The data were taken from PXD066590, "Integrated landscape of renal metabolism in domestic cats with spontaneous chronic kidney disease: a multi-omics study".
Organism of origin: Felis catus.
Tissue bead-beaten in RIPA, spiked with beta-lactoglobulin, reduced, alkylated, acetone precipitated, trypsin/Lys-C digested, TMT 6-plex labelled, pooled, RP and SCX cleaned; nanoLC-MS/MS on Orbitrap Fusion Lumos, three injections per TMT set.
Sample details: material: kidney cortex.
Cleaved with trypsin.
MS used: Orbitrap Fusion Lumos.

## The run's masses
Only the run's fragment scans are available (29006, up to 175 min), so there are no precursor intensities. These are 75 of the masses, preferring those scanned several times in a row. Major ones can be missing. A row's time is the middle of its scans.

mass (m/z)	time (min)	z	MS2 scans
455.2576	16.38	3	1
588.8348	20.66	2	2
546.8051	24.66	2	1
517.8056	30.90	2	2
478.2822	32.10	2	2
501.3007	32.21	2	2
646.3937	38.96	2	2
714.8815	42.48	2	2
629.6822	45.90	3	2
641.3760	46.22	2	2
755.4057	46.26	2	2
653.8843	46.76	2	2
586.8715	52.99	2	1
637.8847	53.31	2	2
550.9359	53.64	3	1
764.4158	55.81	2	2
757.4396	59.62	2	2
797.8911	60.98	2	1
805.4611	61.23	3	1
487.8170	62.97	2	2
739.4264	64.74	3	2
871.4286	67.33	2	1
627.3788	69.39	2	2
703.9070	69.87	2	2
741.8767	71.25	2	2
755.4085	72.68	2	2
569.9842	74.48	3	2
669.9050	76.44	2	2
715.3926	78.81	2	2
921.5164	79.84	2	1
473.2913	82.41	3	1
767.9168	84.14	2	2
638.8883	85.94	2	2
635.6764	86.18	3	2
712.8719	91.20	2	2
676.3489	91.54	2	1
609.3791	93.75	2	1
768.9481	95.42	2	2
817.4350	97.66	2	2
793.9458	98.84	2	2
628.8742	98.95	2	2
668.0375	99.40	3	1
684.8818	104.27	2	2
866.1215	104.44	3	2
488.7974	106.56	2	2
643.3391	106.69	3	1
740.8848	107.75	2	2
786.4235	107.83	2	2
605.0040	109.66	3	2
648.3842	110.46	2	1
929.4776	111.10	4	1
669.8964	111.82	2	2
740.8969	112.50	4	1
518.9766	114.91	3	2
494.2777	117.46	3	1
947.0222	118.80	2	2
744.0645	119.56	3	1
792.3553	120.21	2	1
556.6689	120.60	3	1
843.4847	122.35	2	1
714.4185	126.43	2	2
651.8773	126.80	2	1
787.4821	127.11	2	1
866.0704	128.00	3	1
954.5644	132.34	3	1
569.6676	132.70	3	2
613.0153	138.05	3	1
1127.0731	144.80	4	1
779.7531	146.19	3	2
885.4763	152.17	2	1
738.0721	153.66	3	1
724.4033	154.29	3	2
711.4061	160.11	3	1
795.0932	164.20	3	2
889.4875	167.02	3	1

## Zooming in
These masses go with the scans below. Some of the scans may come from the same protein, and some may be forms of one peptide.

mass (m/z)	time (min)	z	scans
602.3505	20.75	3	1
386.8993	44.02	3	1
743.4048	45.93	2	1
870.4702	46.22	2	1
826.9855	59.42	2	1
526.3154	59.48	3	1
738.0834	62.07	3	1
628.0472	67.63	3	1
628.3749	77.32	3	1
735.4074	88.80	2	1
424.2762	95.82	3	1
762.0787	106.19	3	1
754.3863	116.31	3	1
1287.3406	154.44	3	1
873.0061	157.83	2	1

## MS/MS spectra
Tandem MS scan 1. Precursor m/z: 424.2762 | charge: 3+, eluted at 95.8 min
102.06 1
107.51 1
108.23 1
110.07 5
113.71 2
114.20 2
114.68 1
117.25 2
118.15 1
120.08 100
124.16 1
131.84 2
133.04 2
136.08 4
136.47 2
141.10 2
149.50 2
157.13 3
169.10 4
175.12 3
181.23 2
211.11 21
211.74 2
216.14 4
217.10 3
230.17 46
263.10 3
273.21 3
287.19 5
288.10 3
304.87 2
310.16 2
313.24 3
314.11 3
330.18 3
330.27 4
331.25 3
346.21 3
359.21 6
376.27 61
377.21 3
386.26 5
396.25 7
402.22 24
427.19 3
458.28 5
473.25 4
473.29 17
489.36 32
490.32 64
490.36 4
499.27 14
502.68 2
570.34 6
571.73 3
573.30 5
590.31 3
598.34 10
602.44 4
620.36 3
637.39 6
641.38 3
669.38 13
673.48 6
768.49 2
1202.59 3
Ion assignments: y1 = 376.27 | y2 = 489.36 | y3 = 602.44 | y4 = 673.48 | b1 = 287.19 | b2 = 402.22 | b3 = 499.27 | b4 = 598.34 | b5 = 669.38 | a4 = 570.34 | a5 = 641.38 | cleaved tag = 230.17
Candidate: [+229.1629]-GDPVAILK[+229.1629] (99%)
Source protein: Ribosome receptor lysine/proline rich domain-containing protein (RRBP1, A0ABI7VW46)

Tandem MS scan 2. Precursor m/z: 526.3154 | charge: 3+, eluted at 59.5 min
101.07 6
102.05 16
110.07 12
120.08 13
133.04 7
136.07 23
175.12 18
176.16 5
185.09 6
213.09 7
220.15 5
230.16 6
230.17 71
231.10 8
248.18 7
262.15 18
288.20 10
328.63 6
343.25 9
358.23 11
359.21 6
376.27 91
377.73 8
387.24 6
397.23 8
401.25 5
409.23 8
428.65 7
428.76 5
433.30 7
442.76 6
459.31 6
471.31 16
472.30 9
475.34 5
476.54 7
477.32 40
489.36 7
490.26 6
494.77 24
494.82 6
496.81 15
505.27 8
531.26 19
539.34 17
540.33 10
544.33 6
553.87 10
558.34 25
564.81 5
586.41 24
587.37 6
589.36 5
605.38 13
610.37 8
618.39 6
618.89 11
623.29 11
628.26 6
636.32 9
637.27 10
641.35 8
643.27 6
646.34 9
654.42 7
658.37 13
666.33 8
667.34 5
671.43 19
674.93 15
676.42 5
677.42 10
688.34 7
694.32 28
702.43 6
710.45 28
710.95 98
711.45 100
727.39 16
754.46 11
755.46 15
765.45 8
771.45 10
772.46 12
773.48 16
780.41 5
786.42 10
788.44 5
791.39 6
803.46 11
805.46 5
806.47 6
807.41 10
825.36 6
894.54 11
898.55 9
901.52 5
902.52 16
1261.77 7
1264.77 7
Ion assignments: y1 = 376.27 | y2 = 477.32 | y3 = 605.38 | y4 = 676.42 | y5 = 805.46 | b1 = 358.23 | b2 = 471.31 | b3 = 558.34 | b4 = 671.43 | b6 = 901.52 | y2-H2O = 459.31 | y2-H2O++ = 230.16 | y3-H2O = 587.37 | y5-NH3 = 788.44 | b3-H2O = 540.33 | b5-H2O = 754.46 | Imm-Q = 101.07 | Imm-E = 102.05 | cleaved tag = 230.17
Candidate: [+229.1629]-QLSLTEAQTK[+229.1629] (99%)
Source protein: Ribosome receptor lysine/proline rich domain-containing protein (RRBP1, A0ABI7VW46)

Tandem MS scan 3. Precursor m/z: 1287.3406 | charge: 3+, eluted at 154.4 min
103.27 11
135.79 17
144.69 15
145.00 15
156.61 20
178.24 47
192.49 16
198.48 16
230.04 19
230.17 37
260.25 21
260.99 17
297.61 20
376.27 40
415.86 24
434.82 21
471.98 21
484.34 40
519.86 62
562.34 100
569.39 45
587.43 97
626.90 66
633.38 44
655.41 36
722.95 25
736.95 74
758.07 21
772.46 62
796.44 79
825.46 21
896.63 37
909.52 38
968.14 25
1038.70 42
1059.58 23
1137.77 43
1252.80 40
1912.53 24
Ion assignments: y1 = 376.27 | y3 = 562.34 | y4 = 633.38 | y5 = 796.44 | y6 = 909.52 | b1 = 587.43 | b4 = 896.63 | b5++ = 484.34 | b6 = 1038.70 | b6++ = 519.86 | b7 = 1137.77 | b7++ = 569.39 | b8 = 1252.80 | b8++ = 626.90 | b9++ = 655.41 | b10++ = 736.95 | b11++ = 772.46 | cleaved tag = 230.17
Candidate: [+229.1629]-K[+229.1629]PVIAAVN[+0.9840]GYALGGGC[+57.0215]ELAMMC[+57.0215]DIIYAGEK[+229.1629] (90%)
Source protein: Enoyl-CoA hydratase, mitochondrial (A0ABI7X9J1)

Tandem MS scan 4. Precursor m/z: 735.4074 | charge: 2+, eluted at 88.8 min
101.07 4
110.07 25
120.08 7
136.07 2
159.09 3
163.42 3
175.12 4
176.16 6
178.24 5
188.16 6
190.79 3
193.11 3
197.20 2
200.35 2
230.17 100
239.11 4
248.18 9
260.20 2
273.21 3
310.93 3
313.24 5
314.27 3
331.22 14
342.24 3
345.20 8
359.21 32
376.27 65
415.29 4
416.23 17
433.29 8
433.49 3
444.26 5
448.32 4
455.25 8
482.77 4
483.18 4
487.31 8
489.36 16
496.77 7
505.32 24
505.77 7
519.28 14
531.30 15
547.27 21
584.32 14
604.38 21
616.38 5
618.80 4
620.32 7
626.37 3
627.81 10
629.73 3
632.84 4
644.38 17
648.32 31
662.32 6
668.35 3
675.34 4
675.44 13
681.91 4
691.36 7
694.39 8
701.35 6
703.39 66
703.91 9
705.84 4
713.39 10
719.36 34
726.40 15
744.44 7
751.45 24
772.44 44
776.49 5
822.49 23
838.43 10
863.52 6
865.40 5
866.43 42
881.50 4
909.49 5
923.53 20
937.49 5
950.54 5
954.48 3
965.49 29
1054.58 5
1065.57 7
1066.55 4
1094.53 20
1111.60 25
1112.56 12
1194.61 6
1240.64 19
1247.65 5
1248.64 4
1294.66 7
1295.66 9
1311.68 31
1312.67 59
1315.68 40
Ion assignments: y1 = 376.27 | y2 = 505.32 | y3 = 604.38 | y4 = 751.45 | y5 = 822.49 | y6 = 923.53 | y7 = 1054.58 | y8 = 1111.60 | b1 = 359.21 | b2 = 416.23 | b3 = 547.27 | b4 = 648.32 | b5 = 719.36 | b6 = 866.43 | b7 = 965.49 | b8 = 1094.53 | y2-H2O = 487.31 | b5-H2O = 701.35 | a1 = 331.22 | a3 = 519.28 | a4 = 620.32 | a5 = 691.36 | a6 = 838.43 | a7 = 937.49 | precursor-H2O++ = 726.40 | Imm-F = 120.08 | cleaved tag = 230.17
Candidate: [+229.1629]-EGMTAFVEK[+229.1629] (99%)
Source protein: Enoyl-CoA hydratase, mitochondrial (A0ABI7X9J1)

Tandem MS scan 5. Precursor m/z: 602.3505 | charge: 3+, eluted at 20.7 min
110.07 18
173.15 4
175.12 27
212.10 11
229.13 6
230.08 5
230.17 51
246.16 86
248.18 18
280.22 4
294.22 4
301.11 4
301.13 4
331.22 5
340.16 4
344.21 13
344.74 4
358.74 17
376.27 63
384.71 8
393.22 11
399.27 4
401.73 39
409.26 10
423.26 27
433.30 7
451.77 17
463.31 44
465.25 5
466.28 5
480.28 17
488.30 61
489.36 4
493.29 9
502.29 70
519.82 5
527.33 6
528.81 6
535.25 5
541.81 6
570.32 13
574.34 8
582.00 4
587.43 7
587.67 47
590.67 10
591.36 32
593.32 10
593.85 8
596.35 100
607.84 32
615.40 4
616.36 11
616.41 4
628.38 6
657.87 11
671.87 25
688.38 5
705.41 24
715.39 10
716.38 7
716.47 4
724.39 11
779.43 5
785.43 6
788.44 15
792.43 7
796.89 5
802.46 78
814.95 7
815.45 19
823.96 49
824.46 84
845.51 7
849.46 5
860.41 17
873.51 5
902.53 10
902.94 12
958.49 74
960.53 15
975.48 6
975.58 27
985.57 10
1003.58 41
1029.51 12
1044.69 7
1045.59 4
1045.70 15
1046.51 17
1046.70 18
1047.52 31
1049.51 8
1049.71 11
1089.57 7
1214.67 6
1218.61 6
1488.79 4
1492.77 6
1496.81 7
Ion assignments: y1 = 376.27 | y2 = 463.31 | y3 = 591.36 | y4 = 705.41 | y5 = 802.46 | y5++ = 401.73 | y7 = 960.53 | y8 = 1089.57 | y9 = 1218.61 | b1 = 587.43 | b1++ = 294.22 | b2 = 716.47 | b2++ = 358.74 | b3 = 845.51 | b3++ = 423.26 | b4 = 902.53 | b4++ = 451.77 | b5 = 1003.58 | b5++ = 502.29 | b7 = 1214.67 | b7++ = 607.84 | b8++ = 671.87 | y3-NH3 = 574.34 | y4-NH3 = 688.38 | y5-NH3 = 785.43 | y5-NH3++ = 393.22 | b5-H2O = 985.57 | b5-H2O++ = 493.29 | b6-H2O++ = 541.81 | a5 = 975.58 | precursor-H2O+++ = 596.35 | internal-PN = 212.10 | internal-PNQ = 340.16 | cleaved tag = 230.17
Candidate: [+229.1629]-K[+229.1629]EEGTPNQSK[+229.1629] (99%)
Source protein: Ribosome receptor lysine/proline rich domain-containing protein (RRBP1, A0ABI7VW46)

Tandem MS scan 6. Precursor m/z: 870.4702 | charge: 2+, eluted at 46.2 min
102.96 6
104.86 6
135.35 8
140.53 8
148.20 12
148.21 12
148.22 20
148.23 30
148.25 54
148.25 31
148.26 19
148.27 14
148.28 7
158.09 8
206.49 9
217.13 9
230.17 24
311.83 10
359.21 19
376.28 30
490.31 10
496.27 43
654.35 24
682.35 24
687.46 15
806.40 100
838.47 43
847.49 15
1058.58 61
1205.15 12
Ion assignments: y1 = 376.28 | y4 = 687.46 | y5 = 847.49 | y7 = 1058.58 | b1 = 359.21 | b2 = 496.27 | b3 = 682.35 | a3 = 654.35 | cleaved tag = 230.17
Candidate: [+229.1629]-EHWPNC[+57.0215]PTIK[+229.1629] (99%)
Source protein: Cathepsin B (CTSB, A0ABI7WT34)

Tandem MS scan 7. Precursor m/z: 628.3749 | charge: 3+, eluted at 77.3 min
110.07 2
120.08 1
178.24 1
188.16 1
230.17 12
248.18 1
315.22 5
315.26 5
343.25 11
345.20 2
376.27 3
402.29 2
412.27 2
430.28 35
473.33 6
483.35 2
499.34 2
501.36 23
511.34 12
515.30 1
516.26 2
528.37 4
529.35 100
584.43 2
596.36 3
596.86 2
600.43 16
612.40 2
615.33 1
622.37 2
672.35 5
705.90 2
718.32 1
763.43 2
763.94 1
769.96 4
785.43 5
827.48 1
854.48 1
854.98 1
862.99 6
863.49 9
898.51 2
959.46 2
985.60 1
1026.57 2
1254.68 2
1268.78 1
Ion assignments: y1 = 376.27 | y2 = 473.33 | y3++ = 315.22 | y6 = 985.60 | y9 = 1268.78 | y12++ = 769.96 | b1 = 345.20 | b3 = 516.26 | b4 = 615.33 | b5 = 672.35 | b6 = 785.43 | b7 = 898.51 | b8 = 1026.57 | b10 = 1254.68 | b11++ = 705.90 | y3-NH3 = 612.40 | precursor-H2O+++ = 622.37 | cleaved tag = 230.17
Candidate: [+229.1629]-DGNVGLIQLN[+0.9840]RPK[+229.1629] (98%)
Source protein: Enoyl-CoA hydratase, mitochondrial (A0ABI7X9J1)

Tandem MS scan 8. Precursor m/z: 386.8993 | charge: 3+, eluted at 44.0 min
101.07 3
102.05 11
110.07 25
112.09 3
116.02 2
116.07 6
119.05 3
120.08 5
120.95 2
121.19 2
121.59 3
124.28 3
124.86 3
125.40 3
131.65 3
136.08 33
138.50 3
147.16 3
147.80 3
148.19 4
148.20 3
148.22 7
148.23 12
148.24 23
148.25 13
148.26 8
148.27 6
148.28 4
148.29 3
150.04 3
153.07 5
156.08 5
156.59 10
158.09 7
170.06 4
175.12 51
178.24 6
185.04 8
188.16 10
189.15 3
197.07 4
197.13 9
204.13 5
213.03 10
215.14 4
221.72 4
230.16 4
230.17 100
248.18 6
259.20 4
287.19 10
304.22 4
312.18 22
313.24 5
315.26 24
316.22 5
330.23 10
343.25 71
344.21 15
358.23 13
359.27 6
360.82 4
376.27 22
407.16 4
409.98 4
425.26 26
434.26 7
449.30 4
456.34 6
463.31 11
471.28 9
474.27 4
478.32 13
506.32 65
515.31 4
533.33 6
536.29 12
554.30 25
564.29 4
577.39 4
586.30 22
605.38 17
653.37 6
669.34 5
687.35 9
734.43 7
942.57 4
Ion assignments: y1 = 175.12 | y2 = 312.18 | y2++ = 156.59 | y3 = 425.26 | y4 = 554.30 | y5 = 653.37 | b1 = 343.25 | b2 = 506.32 | b3 = 605.38 | b4 = 734.43 | y1-NH3 = 158.09 | y4-H2O = 536.29 | a1 = 315.26 | a2 = 478.32 | a3 = 577.39 | Imm-E = 102.05 | Imm-H = 110.07 | Imm-R-NH3 = 112.09 | Imm-Y = 136.08 | cleaved tag = 230.17
Candidate: [+229.1629]-LYVELHR (99%)
Source protein: UBX domain protein 1 (UBXN1, A0ABI8ARQ3)

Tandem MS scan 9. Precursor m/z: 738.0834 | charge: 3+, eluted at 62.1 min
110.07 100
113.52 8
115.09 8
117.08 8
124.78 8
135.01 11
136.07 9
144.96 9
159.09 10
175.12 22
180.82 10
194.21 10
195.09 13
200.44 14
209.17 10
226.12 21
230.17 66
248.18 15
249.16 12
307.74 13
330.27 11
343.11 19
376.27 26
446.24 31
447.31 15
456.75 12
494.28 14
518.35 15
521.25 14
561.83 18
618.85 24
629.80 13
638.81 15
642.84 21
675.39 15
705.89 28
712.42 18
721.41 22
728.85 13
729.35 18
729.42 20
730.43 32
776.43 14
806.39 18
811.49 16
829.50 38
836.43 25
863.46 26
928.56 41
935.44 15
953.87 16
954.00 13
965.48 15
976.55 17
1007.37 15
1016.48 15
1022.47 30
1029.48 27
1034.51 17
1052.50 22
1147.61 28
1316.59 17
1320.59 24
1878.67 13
Ion assignments: y1 = 376.27 | y2 = 447.31 | y3 = 518.35 | y5 = 776.43 | y6 = 863.46 | y7 = 976.55 | y9 = 1147.61 | y10++ = 642.84 | b6 = 730.43 | b7 = 829.50 | b8 = 928.56 | b10++ = 561.83 | b11++ = 618.85 | b12++ = 675.39 | b6-H2O = 712.42 | b7-H2O = 811.49 | Imm-H = 110.07 | cleaved tag = 230.17
Candidate: [+229.1629]-AGVSVSVVHGNLSEEAAK[+229.1629] (99%)
Source protein: coproporphyrinogen oxidase (CPOX, A0ABI7XGG9)

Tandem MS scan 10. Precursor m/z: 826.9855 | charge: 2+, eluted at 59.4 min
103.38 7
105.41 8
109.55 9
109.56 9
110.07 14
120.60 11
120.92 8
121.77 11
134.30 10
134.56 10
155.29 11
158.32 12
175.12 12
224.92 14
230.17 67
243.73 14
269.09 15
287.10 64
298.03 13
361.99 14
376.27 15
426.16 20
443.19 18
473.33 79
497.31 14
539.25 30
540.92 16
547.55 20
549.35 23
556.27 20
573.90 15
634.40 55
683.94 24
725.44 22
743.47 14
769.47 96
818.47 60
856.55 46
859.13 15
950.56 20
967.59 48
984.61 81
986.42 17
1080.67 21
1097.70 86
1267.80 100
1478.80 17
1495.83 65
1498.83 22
Ion assignments: y1 = 376.27 | y2 = 473.33 | y4 = 743.47 | y5 = 856.55 | y6 = 984.61 | y7 = 1097.70 | y7++ = 549.35 | y9 = 1267.80 | y9++ = 634.40 | y10++ = 683.94 | y12++ = 769.47 | b3 = 287.10 | b5 = 443.19 | b6 = 556.27 | y6-NH3 = 967.59 | y7-NH3 = 1080.67 | b3-H2O = 269.09 | b5-NH3 = 426.16 | b6-NH3 = 539.25 | precursor-NH3++ = 818.47 | cleaved tag = 230.17
Candidate: DGNVGLIQLNRPK[+229.1629] (99%)
Source protein: Enoyl-CoA hydratase, mitochondrial (A0ABI7X9J1)

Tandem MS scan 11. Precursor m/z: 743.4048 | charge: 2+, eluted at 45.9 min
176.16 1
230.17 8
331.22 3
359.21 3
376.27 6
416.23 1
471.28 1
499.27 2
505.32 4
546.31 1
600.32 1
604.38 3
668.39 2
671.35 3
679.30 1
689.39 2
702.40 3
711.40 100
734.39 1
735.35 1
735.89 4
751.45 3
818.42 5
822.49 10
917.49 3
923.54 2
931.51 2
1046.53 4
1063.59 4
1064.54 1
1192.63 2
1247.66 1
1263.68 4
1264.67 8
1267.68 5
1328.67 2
Compared with scan 4, this peptide measures about 15.99 Da heavier. Recurring here: scan 4's b1, b2, y1, y2, y3, y4, y5 and y6. Moved by the same mass: scan 4's b5 to 735.35.
Ion assignments: y1 = 376.27 | y2 = 505.32 | y3 = 604.38 | y4 = 751.45 | y5 = 822.49 | y6 = 923.54 | b1 = 359.21 | b2 = 416.23 | b5 = 735.35 | y8-CH4SO = 1063.59 | b3-CH4SO = 499.27 | b4-CH4SO = 600.32 | b5-CH4SO = 671.35 | b6-CH4SO = 818.42 | b7-CH4SO = 917.49 | b8-CH4SO = 1046.53 | a1 = 331.22 | precursor-CH4SO++ = 711.40 | precursor-H2O++ = 734.39 | cleaved tag = 230.17
Candidate: [+229.1629]-EGM[+15.9949]TAFVEK[+229.1629] (99%)
Source protein: Enoyl-CoA hydratase, mitochondrial (A0ABI7X9J1)

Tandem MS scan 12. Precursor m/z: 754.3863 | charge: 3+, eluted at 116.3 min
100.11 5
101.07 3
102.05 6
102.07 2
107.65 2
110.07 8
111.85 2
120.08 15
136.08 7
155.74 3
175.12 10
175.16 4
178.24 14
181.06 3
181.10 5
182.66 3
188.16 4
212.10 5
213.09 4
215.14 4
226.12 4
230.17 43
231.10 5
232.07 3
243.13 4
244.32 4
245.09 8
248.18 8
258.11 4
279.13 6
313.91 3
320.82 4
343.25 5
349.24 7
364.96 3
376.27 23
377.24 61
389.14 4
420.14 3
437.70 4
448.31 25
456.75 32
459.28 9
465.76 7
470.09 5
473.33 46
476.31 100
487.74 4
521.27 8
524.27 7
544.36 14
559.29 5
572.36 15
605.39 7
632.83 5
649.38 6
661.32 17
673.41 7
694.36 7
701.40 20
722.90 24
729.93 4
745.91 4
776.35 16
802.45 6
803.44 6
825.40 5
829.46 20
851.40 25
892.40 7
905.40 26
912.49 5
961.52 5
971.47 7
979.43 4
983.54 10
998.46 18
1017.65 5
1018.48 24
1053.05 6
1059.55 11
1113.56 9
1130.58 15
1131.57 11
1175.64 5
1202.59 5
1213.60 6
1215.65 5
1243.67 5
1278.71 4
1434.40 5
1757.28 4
Ion assignments: y1 = 175.12 | y5 = 661.32 | y6 = 776.35 | y7 = 905.40 | y8 = 1018.48 | y9 = 1131.57 | y10 = 1202.59 | b2 = 459.28 | b3 = 572.36 | b4 = 701.40 | b5 = 829.46 | b7 = 1059.55 | b8 = 1130.58 | b9 = 1243.67 | b6-H2O = 912.49 | b8-NH3 = 1113.56 | a3 = 544.36 | Imm-Q = 101.07 | Imm-E = 102.05 | cleaved tag = 230.17
Candidate: [+229.1629]-TQLEQTEALLEDEQTQR (99%)
Source protein: Ribosome receptor lysine/proline rich domain-containing protein (RRBP1, A0ABI7VW46)
Looks chimeric with: [+229.1629]-AEEYEFLTPM[+15.9949]EEAPK[+229.1629] (3+), giving y1 = 376.27 | y2 = 473.33 | b3 = 559.29 | y4 = 673.41 | y5 = 802.45 | b5 = 851.40 | b6 = 998.46

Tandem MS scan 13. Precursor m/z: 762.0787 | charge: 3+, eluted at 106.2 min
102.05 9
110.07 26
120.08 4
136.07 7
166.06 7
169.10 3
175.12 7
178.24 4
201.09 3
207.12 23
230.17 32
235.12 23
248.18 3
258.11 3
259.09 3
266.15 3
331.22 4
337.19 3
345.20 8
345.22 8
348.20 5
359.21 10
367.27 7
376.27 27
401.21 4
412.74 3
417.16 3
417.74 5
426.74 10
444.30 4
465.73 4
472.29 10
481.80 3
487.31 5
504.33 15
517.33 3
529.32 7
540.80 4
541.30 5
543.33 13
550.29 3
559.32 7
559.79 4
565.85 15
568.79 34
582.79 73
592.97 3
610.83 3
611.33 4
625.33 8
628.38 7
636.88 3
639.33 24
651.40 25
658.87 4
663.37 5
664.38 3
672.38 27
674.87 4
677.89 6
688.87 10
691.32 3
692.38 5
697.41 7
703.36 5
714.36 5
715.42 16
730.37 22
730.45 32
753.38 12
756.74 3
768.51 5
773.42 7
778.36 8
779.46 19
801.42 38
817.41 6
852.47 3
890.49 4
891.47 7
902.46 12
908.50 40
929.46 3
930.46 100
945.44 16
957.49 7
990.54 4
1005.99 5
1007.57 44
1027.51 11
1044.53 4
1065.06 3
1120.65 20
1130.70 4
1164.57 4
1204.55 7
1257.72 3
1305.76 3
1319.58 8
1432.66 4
Ion assignments: y1 = 376.27 | y2 = 504.33 | y3 = 651.40 | y4 = 779.46 | y5 = 908.50 | y6 = 1007.57 | y7 = 1120.65 | y8 = 1257.72 | y9++ = 677.89 | b1 = 359.21 | b2 = 472.29 | b3 = 543.33 | b4 = 672.38 | b5 = 801.42 | b6 = 930.46 | b7 = 1027.51 | b8 = 1164.57 | b8++ = 582.79 | b9++ = 639.33 | b10++ = 688.87 | b11++ = 753.38 | b12++ = 817.41 | y2-NH3 = 487.31 | y5-H2O = 890.49 | y5-NH3 = 891.47 | y6-NH3 = 990.54 | a1 = 331.22 | a2 = 444.30 | a5 = 773.42 | a6 = 902.46 | internal-AE = 201.09 | internal-PH-CO = 207.12 | internal-PH = 235.12 | internal-EQ = 258.11 | internal-EE = 259.09 | internal-PHL = 348.20 | Imm-E = 102.05 | Imm-H = 110.07 | Imm-F = 120.08 | cleaved tag = 230.17
Candidate: [+229.1629]-ELAEEEPHLVEQFQK[+229.1629] (99%)
Source protein: Peroxisomal biogenesis factor 19 (PEX19, A0ABI7WXI1)

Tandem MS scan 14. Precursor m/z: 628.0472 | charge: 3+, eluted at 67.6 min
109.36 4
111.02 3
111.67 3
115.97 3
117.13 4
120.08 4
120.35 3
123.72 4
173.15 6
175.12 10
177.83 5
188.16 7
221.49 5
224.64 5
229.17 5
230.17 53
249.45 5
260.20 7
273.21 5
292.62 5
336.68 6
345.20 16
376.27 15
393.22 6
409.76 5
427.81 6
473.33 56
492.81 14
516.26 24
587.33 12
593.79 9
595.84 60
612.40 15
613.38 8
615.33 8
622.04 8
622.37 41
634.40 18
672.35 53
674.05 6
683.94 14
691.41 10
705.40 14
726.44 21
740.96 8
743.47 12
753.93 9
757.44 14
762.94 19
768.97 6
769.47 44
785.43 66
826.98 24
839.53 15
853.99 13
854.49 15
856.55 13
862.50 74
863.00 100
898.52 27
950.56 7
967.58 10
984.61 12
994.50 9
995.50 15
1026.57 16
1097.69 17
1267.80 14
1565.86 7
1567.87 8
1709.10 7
Against scan 10, this peptide measures about 229.16 Da heavier. The peaks in common include that scan's y4, y5, y6, y7, y9, y9++, y10++ and y12++. Moved by the same mass: scan 10's b3 to 516.26, b5 to 672.35, b6 to 785.43.
Ion assignments: y1 = 376.27 | y2 = 473.33 | y4 = 743.47 | y5 = 856.55 | y6 = 984.61 | y6++ = 492.81 | y7 = 1097.69 | y9 = 1267.80 | y9++ = 634.40 | y10++ = 683.94 | y11++ = 740.96 | y12++ = 769.47 | b1 = 345.20 | b3 = 516.26 | b4 = 615.33 | b5 = 672.35 | b6 = 785.43 | b7 = 898.52 | b8 = 1026.57 | b11++ = 705.40 | b12++ = 753.93 | y3-NH3 = 612.40 | y4-NH3 = 726.44 | y5-NH3 = 839.53 | y6-NH3 = 967.58 | a4 = 587.33 | a6 = 757.44 | precursor-H2O+++ = 622.04 | precursor-NH3+++ = 622.37 | cleaved tag = 230.17
Candidate: [+229.1629]-DGNVGLIQLNRPK[+229.1629] (99%)
Source protein: Enoyl-CoA hydratase, mitochondrial (A0ABI7X9J1)

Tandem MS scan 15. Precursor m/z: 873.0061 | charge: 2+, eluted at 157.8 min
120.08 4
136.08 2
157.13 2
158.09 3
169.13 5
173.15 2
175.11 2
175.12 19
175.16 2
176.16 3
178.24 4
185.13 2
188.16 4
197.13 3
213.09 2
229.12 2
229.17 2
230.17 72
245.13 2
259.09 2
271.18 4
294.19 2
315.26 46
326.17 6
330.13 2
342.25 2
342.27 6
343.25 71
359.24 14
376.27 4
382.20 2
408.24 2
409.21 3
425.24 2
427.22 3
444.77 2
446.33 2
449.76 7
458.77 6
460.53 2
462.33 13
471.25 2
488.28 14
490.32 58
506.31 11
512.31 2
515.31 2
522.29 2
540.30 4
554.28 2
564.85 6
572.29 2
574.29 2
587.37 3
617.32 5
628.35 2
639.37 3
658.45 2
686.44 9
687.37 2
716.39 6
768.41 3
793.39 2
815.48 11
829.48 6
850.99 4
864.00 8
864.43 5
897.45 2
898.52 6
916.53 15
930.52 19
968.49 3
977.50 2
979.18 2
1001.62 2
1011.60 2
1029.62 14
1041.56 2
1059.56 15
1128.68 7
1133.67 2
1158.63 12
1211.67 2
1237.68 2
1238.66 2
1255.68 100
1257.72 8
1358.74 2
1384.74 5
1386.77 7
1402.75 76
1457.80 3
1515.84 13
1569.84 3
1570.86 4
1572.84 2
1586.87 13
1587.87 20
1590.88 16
Ion assignments: y1 = 175.12 | y3 = 359.24 | y4 = 488.28 | y5 = 617.32 | y6 = 716.39 | y7 = 829.48 | y8 = 930.52 | y9 = 1059.56 | y10 = 1158.63 | y11 = 1255.68 | y11++ = 628.35 | y12 = 1402.75 | b1 = 343.25 | b2 = 490.32 | b3 = 587.37 | b4 = 686.44 | b5 = 815.48 | b6 = 916.53 | b7 = 1029.62 | b8 = 1128.68 | b9 = 1257.72 | b10 = 1386.77 | b11 = 1457.80 | y1-NH3 = 158.09 | y2-NH3 = 271.18 | y4-NH3 = 471.25 | y9-H2O = 1041.56 | y11-H2O = 1237.68 | y11-NH3 = 1238.66 | y12-H2O = 1384.74 | b6-H2O = 898.52 | b7-H2O = 1011.60 | a1 = 315.26 | a2 = 462.33 | a4 = 658.45 | a7 = 1001.62 | precursor-H2O++ = 864.00 | internal-AI-CO = 157.13 | internal-PV-CO = 169.13 | internal-AI = 185.13 | internal-PV = 197.13 | internal-VE = 229.12 | internal-FP = 245.13 | internal-EE = 259.09 | internal-PVE = 326.17 | internal-EEA = 330.13 | internal-PVET = 427.22 | internal-PVETL = 540.30 | internal-PVETLV = 639.37 | Imm-F = 120.08 | cleaved tag = 230.17
Candidate: [+229.1629]-IFPVETLVEEAIR (99%)
Source protein: Enoyl-CoA hydratase, mitochondrial (A0ABI7X9J1)

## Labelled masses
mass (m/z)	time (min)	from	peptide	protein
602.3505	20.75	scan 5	[+229.1629]-K[+229.1629]EEGTPNQSK[+229.1629]	RRBP1
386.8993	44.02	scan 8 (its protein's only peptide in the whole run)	[+229.1629]-LYVELHR	UBXN1 (rests on one peptide)
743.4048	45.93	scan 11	[+229.1629]-EGM[+15.9949]TAFVEK[+229.1629]	Enoyl-CoA hydratase, mitochondrial (A0ABI7X9J1)
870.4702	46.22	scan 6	[+229.1629]-EHWPNC[+57.0215]PTIK[+229.1629]	CTSB
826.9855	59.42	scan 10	DGNVGLIQLNRPK[+229.1629]	Enoyl-CoA hydratase, mitochondrial (A0ABI7X9J1)
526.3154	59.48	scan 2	[+229.1629]-QLSLTEAQTK[+229.1629]	RRBP1
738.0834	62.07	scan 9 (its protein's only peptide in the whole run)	[+229.1629]-AGVSVSVVHGNLSEEAAK[+229.1629]	CPOX (rests on one peptide)
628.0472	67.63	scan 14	[+229.1629]-DGNVGLIQLNRPK[+229.1629]	Enoyl-CoA hydratase, mitochondrial (A0ABI7X9J1)
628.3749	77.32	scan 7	[+229.1629]-DGNVGLIQLN[+0.9840]RPK[+229.1629]	Enoyl-CoA hydratase, mitochondrial (A0ABI7X9J1)
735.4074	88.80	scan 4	[+229.1629]-EGMTAFVEK[+229.1629]	Enoyl-CoA hydratase, mitochondrial (A0ABI7X9J1)
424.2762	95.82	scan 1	[+229.1629]-GDPVAILK[+229.1629]	RRBP1
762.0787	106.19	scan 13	[+229.1629]-ELAEEEPHLVEQFQK[+229.1629]	PEX19
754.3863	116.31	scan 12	[+229.1629]-TQLEQTEALLEDEQTQR	RRBP1
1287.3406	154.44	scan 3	[+229.1629]-K[+229.1629]PVIAAVN[+0.9840]GYALGGGC[+57.0215]ELAMMC[+57.0215]DIIYAGEK[+229.1629]	Enoyl-CoA hydratase, mitochondrial (A0ABI7X9J1)
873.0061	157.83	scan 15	[+229.1629]-IFPVETLVEEAIR	Enoyl-CoA hydratase, mitochondrial (A0ABI7X9J1)

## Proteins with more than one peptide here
- Scans 1, 2, 5 and 12: 4 peptides of Ribosome receptor lysine/proline rich domain-containing protein (RRBP1, A0ABI7VW46). These scans cover residues 467-476, 759-766, 1119-1128 and 1356-1372 of its 1474 residues.
- Scans 3, 4, 7, 10, 11, 14 and 15: 4 peptides of Enoyl-CoA hydratase, mitochondrial (A0ABI7X9J1). These scans cover residues 268-280, 352-381, 436-448 and 498-506 of its 514 residues.